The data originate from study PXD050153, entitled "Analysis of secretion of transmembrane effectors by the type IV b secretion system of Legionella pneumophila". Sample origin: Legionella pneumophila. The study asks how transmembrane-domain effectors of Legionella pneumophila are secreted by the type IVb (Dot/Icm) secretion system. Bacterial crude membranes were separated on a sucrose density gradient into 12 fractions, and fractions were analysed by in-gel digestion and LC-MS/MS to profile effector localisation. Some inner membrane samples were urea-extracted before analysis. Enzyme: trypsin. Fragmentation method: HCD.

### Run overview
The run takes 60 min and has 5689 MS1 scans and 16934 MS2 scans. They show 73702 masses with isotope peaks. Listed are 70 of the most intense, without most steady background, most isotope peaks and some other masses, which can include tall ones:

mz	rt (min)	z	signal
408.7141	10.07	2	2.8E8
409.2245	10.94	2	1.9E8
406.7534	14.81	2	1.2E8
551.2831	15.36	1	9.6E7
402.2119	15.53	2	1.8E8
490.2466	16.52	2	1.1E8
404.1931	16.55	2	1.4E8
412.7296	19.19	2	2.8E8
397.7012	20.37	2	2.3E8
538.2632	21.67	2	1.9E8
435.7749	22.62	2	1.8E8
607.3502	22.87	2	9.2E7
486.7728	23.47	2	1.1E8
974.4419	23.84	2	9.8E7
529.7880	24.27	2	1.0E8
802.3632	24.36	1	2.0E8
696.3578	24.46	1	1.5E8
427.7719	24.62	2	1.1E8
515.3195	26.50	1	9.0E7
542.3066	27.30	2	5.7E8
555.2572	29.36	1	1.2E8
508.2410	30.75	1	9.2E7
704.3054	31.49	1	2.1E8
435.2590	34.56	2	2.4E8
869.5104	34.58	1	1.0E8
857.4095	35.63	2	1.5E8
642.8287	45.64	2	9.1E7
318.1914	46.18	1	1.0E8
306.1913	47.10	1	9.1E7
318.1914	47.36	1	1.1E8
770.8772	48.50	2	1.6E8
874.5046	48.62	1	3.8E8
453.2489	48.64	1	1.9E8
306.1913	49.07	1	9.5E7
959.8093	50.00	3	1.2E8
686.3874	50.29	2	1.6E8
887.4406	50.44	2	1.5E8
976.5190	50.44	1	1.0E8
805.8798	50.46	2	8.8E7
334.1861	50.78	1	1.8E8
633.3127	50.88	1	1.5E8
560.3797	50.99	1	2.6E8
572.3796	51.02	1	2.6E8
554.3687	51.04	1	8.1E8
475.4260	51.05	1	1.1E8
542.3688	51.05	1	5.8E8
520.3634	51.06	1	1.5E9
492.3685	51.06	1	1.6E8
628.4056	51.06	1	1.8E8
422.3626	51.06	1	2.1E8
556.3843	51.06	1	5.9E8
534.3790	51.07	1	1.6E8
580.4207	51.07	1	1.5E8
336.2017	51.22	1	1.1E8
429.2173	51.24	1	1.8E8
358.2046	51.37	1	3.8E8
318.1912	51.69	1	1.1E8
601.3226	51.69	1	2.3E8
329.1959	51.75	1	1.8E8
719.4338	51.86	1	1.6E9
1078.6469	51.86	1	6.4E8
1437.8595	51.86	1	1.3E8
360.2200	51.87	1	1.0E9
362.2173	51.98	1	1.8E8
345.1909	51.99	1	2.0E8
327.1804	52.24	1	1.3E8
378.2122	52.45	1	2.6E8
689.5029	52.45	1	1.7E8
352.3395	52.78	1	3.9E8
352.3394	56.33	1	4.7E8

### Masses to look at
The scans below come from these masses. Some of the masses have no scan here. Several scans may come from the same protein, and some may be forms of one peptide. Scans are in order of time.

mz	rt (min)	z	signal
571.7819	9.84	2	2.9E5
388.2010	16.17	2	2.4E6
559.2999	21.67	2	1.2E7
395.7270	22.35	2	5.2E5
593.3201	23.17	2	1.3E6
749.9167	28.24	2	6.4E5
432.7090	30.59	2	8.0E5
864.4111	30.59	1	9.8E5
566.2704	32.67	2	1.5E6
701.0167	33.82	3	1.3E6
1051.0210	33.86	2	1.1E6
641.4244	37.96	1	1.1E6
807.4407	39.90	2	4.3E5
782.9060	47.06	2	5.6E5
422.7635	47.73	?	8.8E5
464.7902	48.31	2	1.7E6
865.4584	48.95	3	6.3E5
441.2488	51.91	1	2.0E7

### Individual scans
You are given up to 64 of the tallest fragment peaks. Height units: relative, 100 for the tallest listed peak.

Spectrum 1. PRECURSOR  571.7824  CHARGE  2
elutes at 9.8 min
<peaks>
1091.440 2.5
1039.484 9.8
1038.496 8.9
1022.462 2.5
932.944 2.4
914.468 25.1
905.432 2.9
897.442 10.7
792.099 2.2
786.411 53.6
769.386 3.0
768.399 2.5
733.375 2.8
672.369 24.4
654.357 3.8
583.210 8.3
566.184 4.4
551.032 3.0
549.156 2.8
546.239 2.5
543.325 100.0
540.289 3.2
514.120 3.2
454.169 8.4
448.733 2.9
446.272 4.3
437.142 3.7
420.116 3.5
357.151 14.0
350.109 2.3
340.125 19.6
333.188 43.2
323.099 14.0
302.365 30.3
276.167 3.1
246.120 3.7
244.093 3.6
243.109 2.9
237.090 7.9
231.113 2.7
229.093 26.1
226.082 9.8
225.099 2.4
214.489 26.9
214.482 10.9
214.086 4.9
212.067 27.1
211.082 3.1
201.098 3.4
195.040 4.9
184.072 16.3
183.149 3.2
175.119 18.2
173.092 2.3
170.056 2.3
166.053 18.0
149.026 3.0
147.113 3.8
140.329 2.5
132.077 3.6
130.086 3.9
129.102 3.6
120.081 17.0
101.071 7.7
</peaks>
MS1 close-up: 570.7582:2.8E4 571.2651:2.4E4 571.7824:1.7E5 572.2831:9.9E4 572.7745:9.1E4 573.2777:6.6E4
Sequence: NNQNEPIGTR
Conf.: very high
Matched peaks:
<peaks>
1091.440 2.5 <?>
1039.484 9.8 <?>
1038.496 8.9 <?>
1022.462 2.5 <?>
932.944 2.4 <?>
914.468 25.1 <y(8)>
905.432 2.9 <?>
897.442 10.7 <y(8)-NH3>
792.099 2.2 <?>
786.411 53.6 <y(7)>
769.386 3.0 <y(7)-NH3>
768.399 2.5 <y(7)-H2O>
733.375 2.8 <?>
672.369 24.4 <y(6)>
654.357 3.8 <y(6)-H2O>
583.210 8.3 <b(5)-NH3>
566.184 4.4 <?>
551.032 3.0 <?>
549.156 2.8 <?>
546.239 2.5 <?>
543.325 100.0 <y(5)>
540.289 3.2 <?>
514.120 3.2 <?>
454.169 8.4 <b(4)-NH3>
448.733 2.9 <y(8)-H2O 2+>
446.272 4.3 <y(4)>
437.142 3.7 <?>
420.116 3.5 <?>
357.151 14.0 <b(3)>
350.109 2.3 <?>
340.125 19.6 <b(3)-NH3>
333.188 43.2 <y(3)>
323.099 14.0 <?>
302.365 30.3 <?>
276.167 3.1 <y(2)>
246.120 3.7 <?>
244.093 3.6 <internal NE>
243.109 2.9 <internal NQ>
237.090 7.9 <?>
231.113 2.7 <?>
229.093 26.1 <b(2)>
226.082 9.8 <internal NE-H2O>
225.099 2.4 <?>
214.489 26.9 <?>
214.482 10.9 <?>
214.086 4.9 <?>
212.067 27.1 <b(2)-NH3>
211.082 3.1 <b(2)-H2O>
201.098 3.4 <a(2)>
195.040 4.9 <?>
184.072 16.3 <?>
183.149 3.2 <?>
175.119 18.2 <y(1)>
173.092 2.3 <?>
170.056 2.3 <?>
166.053 18.0 <?>
149.026 3.0 <?>
147.113 3.8 <?>
140.329 2.5 <?>
132.077 3.6 <?>
130.086 3.9 <?>
129.102 3.6 <?>
120.081 17.0 <?>
101.071 7.7 <immonium Q>
</peaks>

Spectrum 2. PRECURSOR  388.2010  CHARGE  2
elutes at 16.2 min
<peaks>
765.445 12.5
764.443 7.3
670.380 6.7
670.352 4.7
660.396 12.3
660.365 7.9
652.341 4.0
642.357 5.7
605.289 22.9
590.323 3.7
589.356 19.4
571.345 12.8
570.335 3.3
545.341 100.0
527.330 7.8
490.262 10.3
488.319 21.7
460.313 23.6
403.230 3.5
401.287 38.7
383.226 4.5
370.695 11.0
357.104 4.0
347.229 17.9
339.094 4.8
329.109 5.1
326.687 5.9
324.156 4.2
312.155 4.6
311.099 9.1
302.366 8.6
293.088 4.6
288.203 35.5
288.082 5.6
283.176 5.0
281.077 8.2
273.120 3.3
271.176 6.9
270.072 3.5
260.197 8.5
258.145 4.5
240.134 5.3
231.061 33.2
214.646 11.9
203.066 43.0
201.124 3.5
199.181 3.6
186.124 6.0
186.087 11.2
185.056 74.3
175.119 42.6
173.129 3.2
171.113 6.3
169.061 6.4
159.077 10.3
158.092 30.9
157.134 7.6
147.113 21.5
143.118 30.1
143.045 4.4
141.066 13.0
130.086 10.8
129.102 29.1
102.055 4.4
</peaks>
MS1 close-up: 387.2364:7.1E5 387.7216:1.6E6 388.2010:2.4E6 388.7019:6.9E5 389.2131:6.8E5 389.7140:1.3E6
Sequence: DDGSLIR
Conf.: very high
Matched peaks:
<peaks>
765.445 12.5 <?>
764.443 7.3 <?>
670.380 6.7 <?>
670.352 4.7 <?>
660.396 12.3 <?>
660.365 7.9 <y(6)>
652.341 4.0 <?>
642.357 5.7 <y(6)-H2O>
605.289 22.9 <?>
590.323 3.7 <?>
589.356 19.4 <?>
571.345 12.8 <?>
570.335 3.3 <?>
545.341 100.0 <y(5)>
527.330 7.8 <y(5)-H2O>
490.262 10.3 <?>
488.319 21.7 <y(4)>
460.313 23.6 <?>
403.230 3.5 <?>
401.287 38.7 <y(3)>
383.226 4.5 <?>
370.695 11.0 <?>
357.104 4.0 <b(4)-H2O>
347.229 17.9 <?>
339.094 4.8 <?>
329.109 5.1 <?>
326.687 5.9 <?>
324.156 4.2 <?>
312.155 4.6 <?>
311.099 9.1 <?>
302.366 8.6 <?>
293.088 4.6 <?>
288.203 35.5 <y(2)>
288.082 5.6 <b(3)>
283.176 5.0 <?>
281.077 8.2 <?>
273.120 3.3 <?>
271.176 6.9 <y(2)-NH3>
270.072 3.5 <b(3)-H2O>
260.197 8.5 <?>
258.145 4.5 <internal GSL>
240.134 5.3 <internal GSL-H2O>
231.061 33.2 <b(2)>
214.646 11.9 <?>
203.066 43.0 <a(2)>
201.124 3.5 <internal SL>
199.181 3.6 <?>
186.124 6.0 <?>
186.087 11.2 <?>
185.056 74.3 <?>
175.119 42.6 <y(1)>
173.129 3.2 <internal SL-CO>
171.113 6.3 <?>
169.061 6.4 <?>
159.077 10.3 <?>
158.092 30.9 <y(1)-NH3>
157.134 7.6 <?>
147.113 21.5 <?>
143.118 30.1 <?>
143.045 4.4 <?>
141.066 13.0 <?>
130.086 10.8 <?>
129.102 29.1 <?>
102.055 4.4 <?>
</peaks>
Looks chimeric with: NAELSIK/2 at m/z 387.72, with 147.113 (y(1)), 186.087 (b(2)), 260.197 (y(2)), 347.229 (y(3)), 460.313 (y(4)), 589.356 (y(5)), 660.396 (y(6))

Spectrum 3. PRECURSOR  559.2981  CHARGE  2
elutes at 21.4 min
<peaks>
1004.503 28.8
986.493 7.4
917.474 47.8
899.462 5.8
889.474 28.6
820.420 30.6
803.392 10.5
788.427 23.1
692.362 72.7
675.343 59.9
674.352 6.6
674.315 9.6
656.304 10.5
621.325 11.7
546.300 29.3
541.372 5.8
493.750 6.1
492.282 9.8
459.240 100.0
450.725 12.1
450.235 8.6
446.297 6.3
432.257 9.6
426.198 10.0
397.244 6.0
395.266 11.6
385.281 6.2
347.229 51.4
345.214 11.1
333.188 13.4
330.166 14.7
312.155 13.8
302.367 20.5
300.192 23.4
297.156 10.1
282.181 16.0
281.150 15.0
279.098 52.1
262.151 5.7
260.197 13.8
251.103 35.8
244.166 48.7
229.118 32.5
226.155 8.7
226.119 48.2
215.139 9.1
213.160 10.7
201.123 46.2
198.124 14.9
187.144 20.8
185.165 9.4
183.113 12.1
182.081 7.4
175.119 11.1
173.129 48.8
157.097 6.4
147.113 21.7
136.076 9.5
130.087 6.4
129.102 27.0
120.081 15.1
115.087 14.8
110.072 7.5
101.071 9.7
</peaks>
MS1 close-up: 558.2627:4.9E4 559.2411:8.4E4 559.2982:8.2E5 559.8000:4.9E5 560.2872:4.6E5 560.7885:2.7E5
Sequence: LDTLENVASR
Conf.: very high
Matched peaks:
<peaks>
1004.503 28.8 <y(9)>
986.493 7.4 <y(9)-H2O>
917.474 47.8 <?>
899.462 5.8 <?>
889.474 28.6 <y(8)>
820.420 30.6 <?>
803.392 10.5 <?>
788.427 23.1 <y(7)>
692.362 72.7 <?>
675.343 59.9 <y(6)>
674.352 6.6 <?>
674.315 9.6 <?>
656.304 10.5 <?>
621.325 11.7 <?>
546.300 29.3 <y(5)>
541.372 5.8 <?>
493.750 6.1 <y(9)-H2O 2+>
492.282 9.8 <?>
459.240 100.0 <?>
450.725 12.1 <?>
450.235 8.6 <?>
446.297 6.3 <?>
432.257 9.6 <y(4)>
426.198 10.0 <?>
397.244 6.0 <?>
395.266 11.6 <?>
385.281 6.2 <?>
347.229 51.4 <?>
345.214 11.1 <?>
333.188 13.4 <y(3)>
330.166 14.7 <b(3)>
312.155 13.8 <b(3)-H2O>
302.367 20.5 <?>
300.192 23.4 <?>
297.156 10.1 <?>
282.181 16.0 <?>
281.150 15.0 <?>
279.098 52.1 <?>
262.151 5.7 <y(2)>
260.197 13.8 <?>
251.103 35.8 <?>
244.166 48.7 <?>
229.118 32.5 <b(2)>
226.155 8.7 <?>
226.119 48.2 <?>
215.139 9.1 <?>
213.160 10.7 <?>
201.123 46.2 <a(2)>
198.124 14.9 <?>
187.144 20.8 <?>
185.165 9.4 <?>
183.113 12.1 <?>
182.081 7.4 <?>
175.119 11.1 <y(1)>
173.129 48.8 <?>
157.097 6.4 <?>
147.113 21.7 <?>
136.076 9.5 <?>
130.087 6.4 <?>
129.102 27.0 <?>
120.081 15.1 <?>
115.087 14.8 <?>
110.072 7.5 <?>
101.071 9.7 <?>
</peaks>

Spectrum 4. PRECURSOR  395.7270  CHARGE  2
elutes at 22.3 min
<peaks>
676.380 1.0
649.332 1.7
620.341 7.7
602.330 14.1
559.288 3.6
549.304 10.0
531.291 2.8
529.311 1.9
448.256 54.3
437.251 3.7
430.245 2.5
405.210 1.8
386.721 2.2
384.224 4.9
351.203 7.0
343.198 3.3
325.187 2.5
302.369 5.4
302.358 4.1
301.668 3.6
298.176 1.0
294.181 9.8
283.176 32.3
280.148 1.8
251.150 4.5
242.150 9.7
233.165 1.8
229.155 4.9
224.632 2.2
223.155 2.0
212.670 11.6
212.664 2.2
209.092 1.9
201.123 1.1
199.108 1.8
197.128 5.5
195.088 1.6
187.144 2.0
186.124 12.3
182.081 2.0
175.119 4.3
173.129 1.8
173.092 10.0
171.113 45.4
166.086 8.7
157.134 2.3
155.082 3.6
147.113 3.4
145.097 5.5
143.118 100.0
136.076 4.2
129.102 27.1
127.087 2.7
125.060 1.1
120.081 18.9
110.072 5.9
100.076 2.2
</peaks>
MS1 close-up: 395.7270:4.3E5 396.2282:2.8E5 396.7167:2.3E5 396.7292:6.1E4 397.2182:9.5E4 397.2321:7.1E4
Sequence: GLATPGKF
Conf.: very high
Matched peaks:
<peaks>
676.380 1.0 <?>
649.332 1.7 <?>
620.341 7.7 <y(6)>
602.330 14.1 <y(6)-H2O>
559.288 3.6 <?>
549.304 10.0 <y(5)>
531.291 2.8 <y(5)-H2O>
529.311 1.9 <?>
448.256 54.3 <y(4)>
437.251 3.7 <?>
430.245 2.5 <y(4)-H2O>
405.210 1.8 <?>
386.721 2.2 <parent-H2O 2+>
384.224 4.9 <internal TPGK>
351.203 7.0 <y(3)>
343.198 3.3 <b(4)>
325.187 2.5 <b(4)-H2O>
302.369 5.4 <?>
302.358 4.1 <?>
301.668 3.6 <y(6)-H2O 2+>
298.176 1.0 <?>
294.181 9.8 <y(2)>
283.176 32.3 <internal PGK>
280.148 1.8 <?>
251.150 4.5 <?>
242.150 9.7 <b(3)>
233.165 1.8 <?>
229.155 4.9 <?>
224.632 2.2 <y(4) 2+>
223.155 2.0 <?>
212.670 11.6 <?>
212.664 2.2 <?>
209.092 1.9 <?>
201.123 1.1 <?>
199.108 1.8 <internal TP>
197.128 5.5 <?>
195.088 1.6 <?>
187.144 2.0 <?>
186.124 12.3 <internal GK>
182.081 2.0 <?>
175.119 4.3 <?>
173.129 1.8 <?>
173.092 10.0 <internal AT>
171.113 45.4 <b(2)>
166.086 8.7 <y(1)>
157.134 2.3 <?>
155.082 3.6 <internal PG>
147.113 3.4 <?>
145.097 5.5 <internal AT-CO>
143.118 100.0 <a(2)>
136.076 4.2 <?>
129.102 27.1 <?>
127.087 2.7 <internal PG-CO>
125.060 1.1 <?>
120.081 18.9 <immonium F>
110.072 5.9 <?>
100.076 2.2 <?>
</peaks>

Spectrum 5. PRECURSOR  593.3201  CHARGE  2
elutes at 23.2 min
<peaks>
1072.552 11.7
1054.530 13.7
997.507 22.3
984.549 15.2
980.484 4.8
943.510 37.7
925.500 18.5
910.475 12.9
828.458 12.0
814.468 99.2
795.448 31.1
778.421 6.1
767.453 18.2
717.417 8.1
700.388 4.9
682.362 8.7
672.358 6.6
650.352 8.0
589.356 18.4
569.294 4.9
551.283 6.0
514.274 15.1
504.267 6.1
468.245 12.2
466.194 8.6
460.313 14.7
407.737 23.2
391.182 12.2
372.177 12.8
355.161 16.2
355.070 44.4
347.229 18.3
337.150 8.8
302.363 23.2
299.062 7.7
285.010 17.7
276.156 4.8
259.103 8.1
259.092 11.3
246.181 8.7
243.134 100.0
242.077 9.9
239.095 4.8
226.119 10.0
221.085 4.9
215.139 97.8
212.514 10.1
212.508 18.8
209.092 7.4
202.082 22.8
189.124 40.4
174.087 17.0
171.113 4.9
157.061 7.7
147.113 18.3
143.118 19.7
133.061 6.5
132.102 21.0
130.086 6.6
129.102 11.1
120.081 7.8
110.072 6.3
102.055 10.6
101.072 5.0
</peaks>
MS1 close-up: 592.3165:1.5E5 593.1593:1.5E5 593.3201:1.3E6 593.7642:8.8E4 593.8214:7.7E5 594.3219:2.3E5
Sequence: LEEPQELTVK
Conf.: very high
Matched peaks:
<peaks>
1072.552 11.7 <y(9)>
1054.530 13.7 <?>
997.507 22.3 <?>
984.549 15.2 <?>
980.484 4.8 <?>
943.510 37.7 <y(8)>
925.500 18.5 <y(8)-H2O>
910.475 12.9 <?>
828.458 12.0 <?>
814.468 99.2 <y(7)>
795.448 31.1 <?>
778.421 6.1 <?>
767.453 18.2 <?>
717.417 8.1 <y(6)>
700.388 4.9 <y(6)-NH3>
682.362 8.7 <?>
672.358 6.6 <?>
650.352 8.0 <?>
589.356 18.4 <y(5)>
569.294 4.9 <internal PQELT>
551.283 6.0 <?>
514.274 15.1 <?>
504.267 6.1 <?>
468.245 12.2 <internal PQEL>
466.194 8.6 <?>
460.313 14.7 <y(4)>
407.737 23.2 <y(7) 2+>
391.182 12.2 <?>
372.177 12.8 <b(3)>
355.161 16.2 <internal EPQ>
355.070 44.4 <?>
347.229 18.3 <y(3)>
337.150 8.8 <internal EPQ-H2O>
302.363 23.2 <?>
299.062 7.7 <?>
285.010 17.7 <?>
276.156 4.8 <?>
259.103 8.1 <?>
259.092 11.3 <internal EE>
246.181 8.7 <y(2)>
243.134 100.0 <b(2)>
242.077 9.9 <?>
239.095 4.8 <?>
226.119 10.0 <internal PQ>
221.085 4.9 <?>
215.139 97.8 <a(2)>
212.514 10.1 <?>
212.508 18.8 <?>
209.092 7.4 <?>
202.082 22.8 <?>
189.124 40.4 <?>
174.087 17.0 <?>
171.113 4.9 <?>
157.061 7.7 <?>
147.113 18.3 <y(1)>
143.118 19.7 <?>
133.061 6.5 <?>
132.102 21.0 <?>
130.086 6.6 <y(1)-NH3>
129.102 11.1 <y(1)-H2O>
120.081 7.8 <?>
110.072 6.3 <?>
102.055 10.6 <immonium E>
101.072 5.0 <immonium Q>
</peaks>

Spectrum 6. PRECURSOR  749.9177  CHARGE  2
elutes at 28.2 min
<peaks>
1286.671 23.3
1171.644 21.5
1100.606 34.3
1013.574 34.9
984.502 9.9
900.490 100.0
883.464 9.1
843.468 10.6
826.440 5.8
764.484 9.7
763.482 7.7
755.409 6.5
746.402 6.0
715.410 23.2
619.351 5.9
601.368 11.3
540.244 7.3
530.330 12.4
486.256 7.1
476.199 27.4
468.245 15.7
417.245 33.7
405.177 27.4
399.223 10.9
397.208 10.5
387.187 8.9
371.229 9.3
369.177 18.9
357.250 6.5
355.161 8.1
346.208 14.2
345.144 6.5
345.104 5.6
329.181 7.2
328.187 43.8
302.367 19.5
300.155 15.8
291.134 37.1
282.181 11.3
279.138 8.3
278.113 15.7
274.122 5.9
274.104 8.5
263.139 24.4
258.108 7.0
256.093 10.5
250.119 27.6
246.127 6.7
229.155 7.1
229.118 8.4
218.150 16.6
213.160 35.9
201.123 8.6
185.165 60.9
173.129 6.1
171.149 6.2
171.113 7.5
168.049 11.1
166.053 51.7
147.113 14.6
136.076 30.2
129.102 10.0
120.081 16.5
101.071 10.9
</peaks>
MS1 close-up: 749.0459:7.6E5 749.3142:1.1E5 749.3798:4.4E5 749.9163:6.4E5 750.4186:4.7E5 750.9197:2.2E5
Sequence: VLDASIGQNALAQAK
Conf.: very high
Matched peaks:
<peaks>
1286.671 23.3 <y(13)>
1171.644 21.5 <y(12)>
1100.606 34.3 <y(11)>
1013.574 34.9 <y(10)>
984.502 9.9 <?>
900.490 100.0 <y(9)>
883.464 9.1 <y(9)-NH3>
843.468 10.6 <y(8)>
826.440 5.8 <y(8)-NH3>
764.484 9.7 <?>
763.482 7.7 <?>
755.409 6.5 <?>
746.402 6.0 <?>
715.410 23.2 <y(7)>
619.351 5.9 <?>
601.368 11.3 <y(6)>
540.244 7.3 <?>
530.330 12.4 <y(5)>
486.256 7.1 <b(5)>
476.199 27.4 <?>
468.245 15.7 <b(5)-H2O>
417.245 33.7 <y(4)>
405.177 27.4 <?>
399.223 10.9 <b(4)>
397.208 10.5 <?>
387.187 8.9 <internal LDAS>
371.229 9.3 <a(4)>
369.177 18.9 <?>
357.250 6.5 <?>
355.161 8.1 <?>
346.208 14.2 <y(3)>
345.144 6.5 <?>
345.104 5.6 <?>
329.181 7.2 <y(3)-NH3>
328.187 43.8 <b(3)>
302.367 19.5 <?>
300.155 15.8 <internal LDA>
291.134 37.1 <?>
282.181 11.3 <?>
279.138 8.3 <?>
278.113 15.7 <?>
274.122 5.9 <?>
274.104 8.5 <internal DAS>
263.139 24.4 <?>
258.108 7.0 <?>
256.093 10.5 <internal DAS-H2O>
250.119 27.6 <?>
246.127 6.7 <?>
229.155 7.1 <?>
229.118 8.4 <internal LD>
218.150 16.6 <y(2)>
213.160 35.9 <b(2)>
201.123 8.6 <y(2)-NH3>
185.165 60.9 <a(2)>
173.129 6.1 <?>
171.149 6.2 <?>
171.113 7.5 <internal IG>
168.049 11.1 <?>
166.053 51.7 <?>
147.113 14.6 <y(1)>
136.076 30.2 <?>
129.102 10.0 <y(1)-H2O>
120.081 16.5 <?>
101.071 10.9 <immonium Q>
</peaks>

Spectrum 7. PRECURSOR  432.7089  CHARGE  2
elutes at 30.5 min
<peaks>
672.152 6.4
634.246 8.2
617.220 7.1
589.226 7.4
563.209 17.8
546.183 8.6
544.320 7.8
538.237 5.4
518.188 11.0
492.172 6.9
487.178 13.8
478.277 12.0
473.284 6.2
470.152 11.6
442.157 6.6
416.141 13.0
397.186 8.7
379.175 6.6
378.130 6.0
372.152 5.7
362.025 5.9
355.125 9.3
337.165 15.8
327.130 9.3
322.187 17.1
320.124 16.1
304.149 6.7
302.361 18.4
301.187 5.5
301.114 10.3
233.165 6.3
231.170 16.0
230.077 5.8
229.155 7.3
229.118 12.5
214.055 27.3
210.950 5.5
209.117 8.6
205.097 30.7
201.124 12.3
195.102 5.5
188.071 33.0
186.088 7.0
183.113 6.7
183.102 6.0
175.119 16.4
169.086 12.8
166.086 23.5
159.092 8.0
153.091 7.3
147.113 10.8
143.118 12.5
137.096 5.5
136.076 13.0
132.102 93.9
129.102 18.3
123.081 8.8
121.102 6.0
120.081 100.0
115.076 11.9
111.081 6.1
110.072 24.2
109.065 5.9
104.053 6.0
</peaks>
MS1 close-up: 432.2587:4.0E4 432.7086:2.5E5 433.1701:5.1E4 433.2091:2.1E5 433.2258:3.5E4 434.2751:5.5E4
Sequence: FDDNAAVL
Conf.: very high
Matched peaks:
<peaks>
672.152 6.4 <?>
634.246 8.2 <b(6)>
617.220 7.1 <b(6)-NH3>
589.226 7.4 <?>
563.209 17.8 <b(5)>
546.183 8.6 <b(5)-NH3>
544.320 7.8 <?>
538.237 5.4 <?>
518.188 11.0 <?>
492.172 6.9 <b(4)>
487.178 13.8 <?>
478.277 12.0 <?>
473.284 6.2 <?>
470.152 11.6 <?>
442.157 6.6 <?>
416.141 13.0 <internal DDNA>
397.186 8.7 <?>
379.175 6.6 <?>
378.130 6.0 <b(3)>
372.152 5.7 <internal DNAA>
362.025 5.9 <?>
355.125 9.3 <?>
337.165 15.8 <?>
327.130 9.3 <?>
322.187 17.1 <?>
320.124 16.1 <?>
304.149 6.7 <?>
302.361 18.4 <?>
301.187 5.5 <?>
301.114 10.3 <internal DNA>
233.165 6.3 <?>
231.170 16.0 <y(2)>
230.077 5.8 <?>
229.155 7.3 <?>
229.118 12.5 <?>
214.055 27.3 <?>
210.950 5.5 <?>
209.117 8.6 <?>
205.097 30.7 <?>
201.124 12.3 <?>
195.102 5.5 <?>
188.071 33.0 <?>
186.088 7.0 <?>
183.113 6.7 <?>
183.102 6.0 <?>
175.119 16.4 <?>
169.086 12.8 <?>
166.086 23.5 <?>
159.092 8.0 <?>
153.091 7.3 <?>
147.113 10.8 <?>
143.118 12.5 <?>
137.096 5.5 <?>
136.076 13.0 <?>
132.102 93.9 <y(1)>
129.102 18.3 <?>
123.081 8.8 <?>
121.102 6.0 <?>
120.081 100.0 <immonium F>
115.076 11.9 <?>
111.081 6.1 <?>
110.072 24.2 <?>
109.065 5.9 <?>
104.053 6.0 <?>
</peaks>

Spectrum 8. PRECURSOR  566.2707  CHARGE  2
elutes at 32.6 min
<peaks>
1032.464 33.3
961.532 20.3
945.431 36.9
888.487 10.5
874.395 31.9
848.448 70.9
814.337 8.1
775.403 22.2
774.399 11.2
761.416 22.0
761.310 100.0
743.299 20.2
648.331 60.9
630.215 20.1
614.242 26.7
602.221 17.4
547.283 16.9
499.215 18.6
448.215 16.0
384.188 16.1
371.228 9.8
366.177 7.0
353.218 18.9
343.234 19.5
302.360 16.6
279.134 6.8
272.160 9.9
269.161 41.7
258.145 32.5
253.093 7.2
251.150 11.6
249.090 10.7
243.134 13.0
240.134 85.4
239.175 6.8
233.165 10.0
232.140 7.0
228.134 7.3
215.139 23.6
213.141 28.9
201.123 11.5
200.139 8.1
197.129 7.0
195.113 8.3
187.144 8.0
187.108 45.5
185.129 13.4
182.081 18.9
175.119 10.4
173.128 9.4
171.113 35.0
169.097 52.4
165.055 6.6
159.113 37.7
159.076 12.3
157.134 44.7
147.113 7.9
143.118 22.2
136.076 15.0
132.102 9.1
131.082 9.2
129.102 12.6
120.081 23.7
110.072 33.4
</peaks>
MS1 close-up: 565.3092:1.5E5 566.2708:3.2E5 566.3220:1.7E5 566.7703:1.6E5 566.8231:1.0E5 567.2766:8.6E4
Sequence: VSAIFDDDHI
Conf.: very high
Matched peaks:
<peaks>
1032.464 33.3 <y(9)>
961.532 20.3 <?>
945.431 36.9 <y(8)>
888.487 10.5 <?>
874.395 31.9 <y(7)>
848.448 70.9 <?>
814.337 8.1 <?>
775.403 22.2 <?>
774.399 11.2 <?>
761.416 22.0 <?>
761.310 100.0 <y(6)>
743.299 20.2 <y(6)-H2O>
648.331 60.9 <?>
630.215 20.1 <?>
614.242 26.7 <y(5)>
602.221 17.4 <?>
547.283 16.9 <?>
499.215 18.6 <y(4)>
448.215 16.0 <?>
384.188 16.1 <y(3)>
371.228 9.8 <b(4)>
366.177 7.0 <y(3)-H2O>
353.218 18.9 <b(4)-H2O>
343.234 19.5 <a(4)>
302.360 16.6 <?>
279.134 6.8 <?>
272.160 9.9 <internal SAI>
269.161 41.7 <y(2)>
258.145 32.5 <b(3)>
253.093 7.2 <internal DH>
251.150 11.6 <y(2)-H2O>
249.090 10.7 <?>
243.134 13.0 <?>
240.134 85.4 <b(3)-H2O>
239.175 6.8 <?>
233.165 10.0 <?>
232.140 7.0 <?>
228.134 7.3 <?>
215.139 23.6 <?>
213.141 28.9 <?>
201.123 11.5 <?>
200.139 8.1 <?>
197.129 7.0 <?>
195.113 8.3 <?>
187.144 8.0 <?>
187.108 45.5 <b(2)>
185.129 13.4 <internal AI>
182.081 18.9 <?>
175.119 10.4 <?>
173.128 9.4 <?>
171.113 35.0 <?>
169.097 52.4 <b(2)-H2O>
165.055 6.6 <?>
159.113 37.7 <a(2)>
159.076 12.3 <internal SA>
157.134 44.7 <internal AI-CO>
147.113 7.9 <?>
143.118 22.2 <?>
136.076 15.0 <?>
132.102 9.1 <y(1)>
131.082 9.2 <internal SA-CO>
129.102 12.6 <?>
120.081 23.7 <immonium F>
110.072 33.4 <immonium H>
</peaks>

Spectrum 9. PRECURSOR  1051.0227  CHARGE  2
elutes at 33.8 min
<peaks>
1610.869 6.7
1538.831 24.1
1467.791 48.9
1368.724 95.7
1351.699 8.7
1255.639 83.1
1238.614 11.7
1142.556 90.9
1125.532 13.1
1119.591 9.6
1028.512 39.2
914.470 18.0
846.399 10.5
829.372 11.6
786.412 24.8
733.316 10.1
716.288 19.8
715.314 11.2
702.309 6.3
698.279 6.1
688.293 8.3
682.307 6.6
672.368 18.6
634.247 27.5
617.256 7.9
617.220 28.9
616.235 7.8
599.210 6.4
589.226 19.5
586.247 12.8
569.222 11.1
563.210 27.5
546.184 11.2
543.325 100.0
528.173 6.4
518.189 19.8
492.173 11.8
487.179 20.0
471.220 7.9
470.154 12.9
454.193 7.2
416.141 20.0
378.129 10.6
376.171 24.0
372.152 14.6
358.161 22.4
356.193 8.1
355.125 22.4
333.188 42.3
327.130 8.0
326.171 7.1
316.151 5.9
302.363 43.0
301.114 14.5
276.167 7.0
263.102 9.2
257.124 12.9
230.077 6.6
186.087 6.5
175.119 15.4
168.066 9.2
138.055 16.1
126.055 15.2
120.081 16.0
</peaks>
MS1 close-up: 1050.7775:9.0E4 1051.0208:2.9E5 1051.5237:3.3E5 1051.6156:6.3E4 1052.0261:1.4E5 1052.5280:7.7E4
Compared with scan 1, the neutral mass is about 958.48 Da heavier. Recurring here: scan 1's y(1), y(2), y(3), y(5), y(6), y(7) and y(8).
Sequence: FDDNAAVLLNNQNEPIGTR
Conf.: very high
Matched peaks:
<peaks>
1610.869 6.7 <?>
1538.831 24.1 <y(14)>
1467.791 48.9 <y(13)>
1368.724 95.7 <y(12)>
1351.699 8.7 <y(12)-NH3>
1255.639 83.1 <y(11)>
1238.614 11.7 <y(11)-NH3>
1142.556 90.9 <y(10)>
1125.532 13.1 <y(10)-NH3>
1119.591 9.6 <?>
1028.512 39.2 <y(9)>
914.470 18.0 <y(8)>
846.399 10.5 <b(8)>
829.372 11.6 <b(8)-NH3>
786.412 24.8 <y(7)>
733.316 10.1 <b(7)>
716.288 19.8 <b(7)-NH3>
715.314 11.2 <?>
702.309 6.3 <?>
698.279 6.1 <?>
688.293 8.3 <?>
682.307 6.6 <?>
672.368 18.6 <y(6)>
634.247 27.5 <b(6)>
617.256 7.9 <?>
617.220 28.9 <b(6)-NH3>
616.235 7.8 <b(6)-H2O>
599.210 6.4 <?>
589.226 19.5 <?>
586.247 12.8 <?>
569.222 11.1 <?>
563.210 27.5 <b(5)>
546.184 11.2 <b(5)-NH3>
543.325 100.0 <y(5)>
528.173 6.4 <?>
518.189 19.8 <?>
492.173 11.8 <b(4)>
487.179 20.0 <?>
471.220 7.9 <?>
470.154 12.9 <?>
454.193 7.2 <?>
416.141 20.0 <internal DDNA>
378.129 10.6 <b(3)>
376.171 24.0 <?>
372.152 14.6 <internal QNE>
358.161 22.4 <?>
356.193 8.1 <internal NAAV>
355.125 22.4 <?>
333.188 42.3 <y(3)>
327.130 8.0 <?>
326.171 7.1 <?>
316.151 5.9 <?>
302.363 43.0 <?>
301.114 14.5 <internal DNA>
276.167 7.0 <y(2)>
263.102 9.2 <b(2)>
257.124 12.9 <internal NAA>
230.077 6.6 <internal DN>
186.087 6.5 <internal NA>
175.119 15.4 <y(1)>
168.066 9.2 <?>
138.055 16.1 <?>
126.055 15.2 <?>
120.081 16.0 <immonium F>
</peaks>

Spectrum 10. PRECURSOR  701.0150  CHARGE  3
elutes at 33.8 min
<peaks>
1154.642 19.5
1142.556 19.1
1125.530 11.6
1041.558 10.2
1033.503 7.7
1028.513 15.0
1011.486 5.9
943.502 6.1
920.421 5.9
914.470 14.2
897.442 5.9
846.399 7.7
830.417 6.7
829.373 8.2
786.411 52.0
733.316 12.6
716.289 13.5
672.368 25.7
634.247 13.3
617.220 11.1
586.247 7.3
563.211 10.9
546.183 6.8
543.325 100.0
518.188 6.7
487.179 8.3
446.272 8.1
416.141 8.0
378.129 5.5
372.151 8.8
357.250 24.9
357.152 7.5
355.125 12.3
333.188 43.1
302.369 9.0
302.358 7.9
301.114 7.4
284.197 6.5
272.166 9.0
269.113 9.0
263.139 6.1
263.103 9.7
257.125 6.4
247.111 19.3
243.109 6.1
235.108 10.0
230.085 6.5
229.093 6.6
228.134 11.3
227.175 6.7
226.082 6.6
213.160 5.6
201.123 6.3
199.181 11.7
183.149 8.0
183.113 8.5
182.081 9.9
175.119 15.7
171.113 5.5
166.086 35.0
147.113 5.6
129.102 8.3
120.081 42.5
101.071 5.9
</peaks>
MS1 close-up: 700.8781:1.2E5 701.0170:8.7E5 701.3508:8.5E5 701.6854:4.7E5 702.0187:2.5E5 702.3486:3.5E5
The same neutral mass as scan 9, in a different charge state and at about the same time. The peaks in common include scan 9's y(1), y(3), y(5), y(6), y(7), y(8), y(9) and y(10).
Sequence: FDDNAAVLLNNQNEPIGTR
Conf.: very high
Matched peaks:
<peaks>
1154.642 19.5 <?>
1142.556 19.1 <y(10)>
1125.530 11.6 <y(10)-NH3>
1041.558 10.2 <?>
1033.503 7.7 <?>
1028.513 15.0 <y(9)>
1011.486 5.9 <y(9)-NH3>
943.502 6.1 <?>
920.421 5.9 <?>
914.470 14.2 <y(8)>
897.442 5.9 <y(8)-NH3>
846.399 7.7 <b(8)>
830.417 6.7 <?>
829.373 8.2 <b(8)-NH3>
786.411 52.0 <y(7)>
733.316 12.6 <b(7)>
716.289 13.5 <b(7)-NH3>
672.368 25.7 <y(6)>
634.247 13.3 <b(6)>
617.220 11.1 <b(6)-NH3>
586.247 7.3 <?>
563.211 10.9 <b(5)>
546.183 6.8 <b(5)-NH3>
543.325 100.0 <y(5)>
518.188 6.7 <?>
487.179 8.3 <?>
446.272 8.1 <y(4)>
416.141 8.0 <internal DDNA>
378.129 5.5 <b(3)>
372.151 8.8 <internal QNE>
357.250 24.9 <?>
357.152 7.5 <internal NNQ>
355.125 12.3 <?>
333.188 43.1 <y(3)>
302.369 9.0 <?>
302.358 7.9 <?>
301.114 7.4 <internal DNA>
284.197 6.5 <internal AVL>
272.166 9.0 <y(5) 2+>
269.113 9.0 <?>
263.139 6.1 <?>
263.103 9.7 <b(2)>
257.125 6.4 <internal NAA>
247.111 19.3 <?>
243.109 6.1 <internal NQ>
235.108 10.0 <a(2)>
230.085 6.5 <?>
229.093 6.6 <internal NN>
228.134 11.3 <internal LN>
227.175 6.7 <internal LL>
226.082 6.6 <?>
213.160 5.6 <internal VL>
201.123 6.3 <?>
199.181 11.7 <internal LL-CO>
183.149 8.0 <?>
183.113 8.5 <?>
182.081 9.9 <?>
175.119 15.7 <y(1)>
171.113 5.5 <internal AV>
166.086 35.0 <?>
147.113 5.6 <?>
129.102 8.3 <?>
120.081 42.5 <immonium F>
101.071 5.9 <immonium Q>
</peaks>

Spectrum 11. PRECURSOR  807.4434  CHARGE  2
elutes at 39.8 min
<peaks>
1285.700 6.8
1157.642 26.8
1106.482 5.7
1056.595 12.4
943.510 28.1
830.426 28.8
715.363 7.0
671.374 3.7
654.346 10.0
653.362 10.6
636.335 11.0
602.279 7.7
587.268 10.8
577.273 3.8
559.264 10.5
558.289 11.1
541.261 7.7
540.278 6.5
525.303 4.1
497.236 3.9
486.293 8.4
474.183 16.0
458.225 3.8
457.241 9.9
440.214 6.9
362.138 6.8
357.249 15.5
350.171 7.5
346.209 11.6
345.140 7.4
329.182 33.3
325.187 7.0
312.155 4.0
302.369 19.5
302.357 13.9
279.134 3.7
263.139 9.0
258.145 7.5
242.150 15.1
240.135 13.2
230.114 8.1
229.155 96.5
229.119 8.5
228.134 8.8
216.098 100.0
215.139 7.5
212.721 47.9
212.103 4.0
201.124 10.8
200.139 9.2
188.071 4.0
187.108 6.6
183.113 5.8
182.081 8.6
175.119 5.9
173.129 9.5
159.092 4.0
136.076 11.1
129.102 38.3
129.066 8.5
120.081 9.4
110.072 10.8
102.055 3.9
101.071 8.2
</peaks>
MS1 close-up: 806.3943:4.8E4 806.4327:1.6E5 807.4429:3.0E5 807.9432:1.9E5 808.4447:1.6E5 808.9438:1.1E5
Sequence: TNLQTILSQEEKPL
Conf.: very high
Matched peaks:
<peaks>
1285.700 6.8 <y(11)>
1157.642 26.8 <y(10)>
1106.482 5.7 <?>
1056.595 12.4 <y(9)>
943.510 28.1 <y(8)>
830.426 28.8 <y(7)>
715.363 7.0 <?>
671.374 3.7 <b(6)>
654.346 10.0 <b(6)-NH3>
653.362 10.6 <b(6)-H2O>
636.335 11.0 <?>
602.279 7.7 <?>
587.268 10.8 <?>
577.273 3.8 <?>
559.264 10.5 <?>
558.289 11.1 <b(5)>
541.261 7.7 <b(5)-NH3>
540.278 6.5 <b(5)-H2O>
525.303 4.1 <?>
497.236 3.9 <?>
486.293 8.4 <y(4)>
474.183 16.0 <internal SQEE>
458.225 3.8 <internal LSQE>
457.241 9.9 <b(4)>
440.214 6.9 <b(4)-NH3>
362.138 6.8 <?>
357.249 15.5 <y(3)>
350.171 7.5 <?>
346.209 11.6 <?>
345.140 7.4 <internal SQE>
329.182 33.3 <b(3)>
325.187 7.0 <?>
312.155 4.0 <b(3)-NH3>
302.369 19.5 <?>
302.357 13.9 <?>
279.134 3.7 <?>
263.139 9.0 <?>
258.145 7.5 <internal EK>
242.150 15.1 <internal LQ>
240.135 13.2 <internal EK-H2O>
230.114 8.1 <internal QT>
229.155 96.5 <y(2)>
229.119 8.5 <?>
228.134 8.8 <internal NL>
216.098 100.0 <b(2)>
215.139 7.5 <internal TI>
212.721 47.9 <?>
212.103 4.0 <internal QT-H2O>
201.124 10.8 <internal LS>
200.139 9.2 <internal NL-CO>
188.071 4.0 <?>
187.108 6.6 <?>
183.113 5.8 <internal LS-H2O>
182.081 8.6 <?>
175.119 5.9 <?>
173.129 9.5 <internal LS-CO>
159.092 4.0 <?>
136.076 11.1 <?>
129.102 38.3 <?>
129.066 8.5 <?>
120.081 9.4 <?>
110.072 10.8 <?>
102.055 3.9 <immonium E>
101.071 8.2 <immonium Q>
</peaks>

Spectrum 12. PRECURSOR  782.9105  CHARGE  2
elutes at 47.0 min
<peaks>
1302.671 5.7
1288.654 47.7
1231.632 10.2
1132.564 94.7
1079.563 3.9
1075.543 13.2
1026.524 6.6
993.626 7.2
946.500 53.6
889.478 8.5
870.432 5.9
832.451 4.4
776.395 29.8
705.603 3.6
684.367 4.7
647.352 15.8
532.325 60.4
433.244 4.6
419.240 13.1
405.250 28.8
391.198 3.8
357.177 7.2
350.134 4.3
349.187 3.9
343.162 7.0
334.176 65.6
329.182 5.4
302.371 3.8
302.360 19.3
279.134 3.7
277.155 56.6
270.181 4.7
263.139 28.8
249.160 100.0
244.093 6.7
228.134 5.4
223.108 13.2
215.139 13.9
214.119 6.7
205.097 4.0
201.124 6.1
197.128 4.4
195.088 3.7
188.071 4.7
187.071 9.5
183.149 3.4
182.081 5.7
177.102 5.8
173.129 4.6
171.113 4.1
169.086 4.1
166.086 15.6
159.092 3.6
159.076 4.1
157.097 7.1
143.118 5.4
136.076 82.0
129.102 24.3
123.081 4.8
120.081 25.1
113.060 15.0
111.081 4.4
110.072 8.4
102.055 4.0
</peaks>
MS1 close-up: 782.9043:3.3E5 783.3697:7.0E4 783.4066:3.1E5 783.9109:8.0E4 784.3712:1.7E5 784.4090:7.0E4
Sequence: YLGVGEGIEDLRPF
Conf.: high
Matched peaks:
<peaks>
1302.671 5.7 <b(12)>
1288.654 47.7 <y(12)>
1231.632 10.2 <y(11)>
1132.564 94.7 <y(10)>
1079.563 3.9 <?>
1075.543 13.2 <y(9)>
1026.524 6.6 <?>
993.626 7.2 <?>
946.500 53.6 <y(8)>
889.478 8.5 <y(7)>
870.432 5.9 <?>
832.451 4.4 <?>
776.395 29.8 <y(6)>
705.603 3.6 <?>
684.367 4.7 <?>
647.352 15.8 <y(5)>
532.325 60.4 <y(4)>
433.244 4.6 <b(4)>
419.240 13.1 <y(3)>
405.250 28.8 <a(4)>
391.198 3.8 <?>
357.177 7.2 <internal GEGI>
350.134 4.3 <?>
349.187 3.9 <?>
343.162 7.0 <internal GVGE>
334.176 65.6 <b(3)>
329.182 5.4 <?>
302.371 3.8 <?>
302.360 19.3 <?>
279.134 3.7 <?>
277.155 56.6 <b(2)>
270.181 4.7 <internal LGV>
263.139 28.8 <y(2)>
249.160 100.0 <a(2)>
244.093 6.7 <internal GEG>
228.134 5.4 <?>
223.108 13.2 <?>
215.139 13.9 <?>
214.119 6.7 <internal GVG>
205.097 4.0 <?>
201.124 6.1 <?>
197.128 4.4 <?>
195.088 3.7 <?>
188.071 4.7 <?>
187.071 9.5 <internal GE>
183.149 3.4 <?>
182.081 5.7 <?>
177.102 5.8 <?>
173.129 4.6 <?>
171.113 4.1 <internal LG>
169.086 4.1 <?>
166.086 15.6 <y(1)>
159.092 3.6 <?>
159.076 4.1 <internal GE-CO>
157.097 7.1 <internal GV>
143.118 5.4 <internal LG-CO>
136.076 82.0 <immonium Y>
129.102 24.3 <internal GV-CO>
123.081 4.8 <?>
120.081 25.1 <immonium F>
113.060 15.0 <?>
111.081 4.4 <?>
110.072 8.4 <?>
102.055 4.0 <immonium E>
</peaks>

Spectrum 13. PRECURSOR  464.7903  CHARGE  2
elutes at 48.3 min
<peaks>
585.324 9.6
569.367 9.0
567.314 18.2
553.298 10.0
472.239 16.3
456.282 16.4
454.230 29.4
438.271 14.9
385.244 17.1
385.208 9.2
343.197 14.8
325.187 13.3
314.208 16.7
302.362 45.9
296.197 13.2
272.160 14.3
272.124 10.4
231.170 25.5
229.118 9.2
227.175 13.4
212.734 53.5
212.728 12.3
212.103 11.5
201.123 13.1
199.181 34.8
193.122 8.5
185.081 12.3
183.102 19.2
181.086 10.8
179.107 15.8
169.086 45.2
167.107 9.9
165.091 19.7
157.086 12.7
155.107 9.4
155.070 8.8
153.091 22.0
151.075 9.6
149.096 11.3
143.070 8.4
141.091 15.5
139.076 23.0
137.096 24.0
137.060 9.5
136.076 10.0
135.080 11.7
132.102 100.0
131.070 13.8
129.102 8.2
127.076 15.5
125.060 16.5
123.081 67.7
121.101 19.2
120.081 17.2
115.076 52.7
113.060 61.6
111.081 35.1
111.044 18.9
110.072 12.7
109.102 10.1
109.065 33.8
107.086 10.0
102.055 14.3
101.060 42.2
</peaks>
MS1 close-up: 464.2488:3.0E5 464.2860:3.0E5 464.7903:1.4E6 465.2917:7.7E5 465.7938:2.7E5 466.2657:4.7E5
Sequence: IISLAAEVL
Conf.: moderate
Matched peaks:
<peaks>
585.324 9.6 <?>
569.367 9.0 <b(6)>
567.314 18.2 <?>
553.298 10.0 <?>
472.239 16.3 <?>
456.282 16.4 <?>
454.230 29.4 <?>
438.271 14.9 <?>
385.244 17.1 <?>
385.208 9.2 <?>
343.197 14.8 <?>
325.187 13.3 <?>
314.208 16.7 <b(3)>
302.362 45.9 <?>
296.197 13.2 <b(3)-H2O>
272.160 14.3 <?>
272.124 10.4 <?>
231.170 25.5 <y(2)>
229.118 9.2 <?>
227.175 13.4 <b(2)>
212.734 53.5 <?>
212.728 12.3 <?>
212.103 11.5 <?>
201.123 13.1 <?>
199.181 34.8 <a(2)>
193.122 8.5 <?>
185.081 12.3 <?>
183.102 19.2 <?>
181.086 10.8 <?>
179.107 15.8 <?>
169.086 45.2 <?>
167.107 9.9 <?>
165.091 19.7 <?>
157.086 12.7 <?>
155.107 9.4 <?>
155.070 8.8 <?>
153.091 22.0 <?>
151.075 9.6 <?>
149.096 11.3 <?>
143.070 8.4 <?>
141.091 15.5 <?>
139.076 23.0 <?>
137.096 24.0 <?>
137.060 9.5 <?>
136.076 10.0 <?>
135.080 11.7 <?>
132.102 100.0 <y(1)>
131.070 13.8 <?>
129.102 8.2 <?>
127.076 15.5 <?>
125.060 16.5 <?>
123.081 67.7 <?>
121.101 19.2 <?>
120.081 17.2 <?>
115.076 52.7 <?>
113.060 61.6 <?>
111.081 35.1 <?>
111.044 18.9 <?>
110.072 12.7 <?>
109.102 10.1 <?>
109.065 33.8 <?>
107.086 10.0 <?>
102.055 14.3 <immonium E>
101.060 42.2 <?>
</peaks>

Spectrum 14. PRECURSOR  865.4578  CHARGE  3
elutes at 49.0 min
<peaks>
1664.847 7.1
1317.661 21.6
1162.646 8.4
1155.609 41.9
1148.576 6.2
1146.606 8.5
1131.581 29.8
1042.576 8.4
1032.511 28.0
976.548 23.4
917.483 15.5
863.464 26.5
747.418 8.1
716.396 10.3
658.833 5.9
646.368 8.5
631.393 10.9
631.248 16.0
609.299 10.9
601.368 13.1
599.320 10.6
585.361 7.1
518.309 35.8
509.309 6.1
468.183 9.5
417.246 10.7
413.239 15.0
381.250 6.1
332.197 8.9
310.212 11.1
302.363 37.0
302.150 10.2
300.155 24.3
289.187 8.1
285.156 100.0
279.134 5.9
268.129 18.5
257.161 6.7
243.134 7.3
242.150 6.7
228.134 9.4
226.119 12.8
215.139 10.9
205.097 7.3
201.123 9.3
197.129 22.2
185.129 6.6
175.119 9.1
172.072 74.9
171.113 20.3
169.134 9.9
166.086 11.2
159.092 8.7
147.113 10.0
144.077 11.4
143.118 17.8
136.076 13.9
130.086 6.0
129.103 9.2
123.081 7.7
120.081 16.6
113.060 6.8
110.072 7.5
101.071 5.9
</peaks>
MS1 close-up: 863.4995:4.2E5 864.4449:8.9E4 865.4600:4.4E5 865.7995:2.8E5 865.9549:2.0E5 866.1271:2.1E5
Sequence: NGIPVIAQHTGADSASVIFDALQAAK
Conf.: high
Matched peaks:
<peaks>
1664.847 7.1 <y(17)>
1317.661 21.6 <?>
1162.646 8.4 <y(11)>
1155.609 41.9 <y(23) 2+>
1148.576 6.2 <?>
1146.606 8.5 <y(23)-H2O 2+>
1131.581 29.8 <?>
1042.576 8.4 <?>
1032.511 28.0 <?>
976.548 23.4 <y(9)>
917.483 15.5 <?>
863.464 26.5 <y(8)>
747.418 8.1 <?>
716.396 10.3 <y(7)>
658.833 5.9 <?>
646.368 8.5 <internal PVIAQH>
631.393 10.9 <?>
631.248 16.0 <?>
609.299 10.9 <?>
601.368 13.1 <y(6)>
599.320 10.6 <?>
585.361 7.1 <?>
518.309 35.8 <?>
509.309 6.1 <internal PVIAQ>
468.183 9.5 <?>
417.246 10.7 <y(4)>
413.239 15.0 <?>
381.250 6.1 <internal PVIA>
332.197 8.9 <?>
310.212 11.1 <internal IPV>
302.363 37.0 <?>
302.150 10.2 <?>
300.155 24.3 <internal DAL>
289.187 8.1 <y(3)>
285.156 100.0 <b(3)>
279.134 5.9 <?>
268.129 18.5 <b(3)-NH3>
257.161 6.7 <a(3)>
243.134 7.3 <?>
242.150 6.7 <internal LQ>
228.134 9.4 <?>
226.119 12.8 <?>
215.139 10.9 <?>
205.097 7.3 <?>
201.123 9.3 <y(2)-NH3>
197.129 22.2 <internal PV>
185.129 6.6 <internal IA>
175.119 9.1 <?>
172.072 74.9 <b(2)>
171.113 20.3 <internal GI>
169.134 9.9 <internal PV-CO>
166.086 11.2 <?>
159.092 8.7 <?>
147.113 10.0 <y(1)>
144.077 11.4 <a(2)>
143.118 17.8 <internal GI-CO>
136.076 13.9 <?>
130.086 6.0 <y(1)-NH3>
129.103 9.2 <y(1)-H2O>
123.081 7.7 <?>
120.081 16.6 <immonium F>
113.060 6.8 <?>
110.072 7.5 <immonium H>
101.071 5.9 <immonium Q>
</peaks>

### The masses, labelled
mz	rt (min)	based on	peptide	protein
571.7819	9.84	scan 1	NNQNEPIGTR	rplN
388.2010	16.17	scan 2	DDGSLIR	rplN
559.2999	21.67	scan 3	LDTLENVASR	mavL
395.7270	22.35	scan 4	GLATPGKF	mavL
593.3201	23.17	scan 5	LEEPQELTVK	ftsY
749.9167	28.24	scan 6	VLDASIGQNALAQAK	ftsY
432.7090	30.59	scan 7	FDDNAAVL	rplN
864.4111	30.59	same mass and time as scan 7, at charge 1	FDDNAAVL	rplN
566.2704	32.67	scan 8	VSAIFDDDHI	ftsY
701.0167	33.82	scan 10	FDDNAAVLLNNQNEPIGTR	rplN
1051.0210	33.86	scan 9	FDDNAAVLLNNQNEPIGTR	rplN
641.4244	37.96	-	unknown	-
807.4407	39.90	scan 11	TNLQTILSQEEKPL	ftsY
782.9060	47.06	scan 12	YLGVGEGIEDLRPF	ftsY
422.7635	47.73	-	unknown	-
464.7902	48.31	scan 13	IISLAAEVL (uncertain)	rplN, if the peptide is right
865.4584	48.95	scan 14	NGIPVIAQHTGADSASVIFDALQAAK	ftsY
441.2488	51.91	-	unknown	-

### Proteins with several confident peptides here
- Scans 1, 2, 7, 9 and 10: 4 peptides of Large ribosomal subunit protein uL14 (rplN, Q5ZYN3). These scans cover residues 72-97 of its 121 residues. Scan 13 may belong here too.
- Scans 3 and 4: 2 peptides of Dot/Icm T4SS effector MavL (mavL, A0AAN5PF29). These scans cover residues 65-72 and 400-409 of its 455 residues.
- Scans 5, 6, 8, 11, 12 and 14: 6 peptides of Signal recognition particle receptor FtsY (ftsY, Q5ZS49). These scans cover residues 45-54, 141-154, 217-242, 288-302, 340-353 and 359-368 of its 368 residues.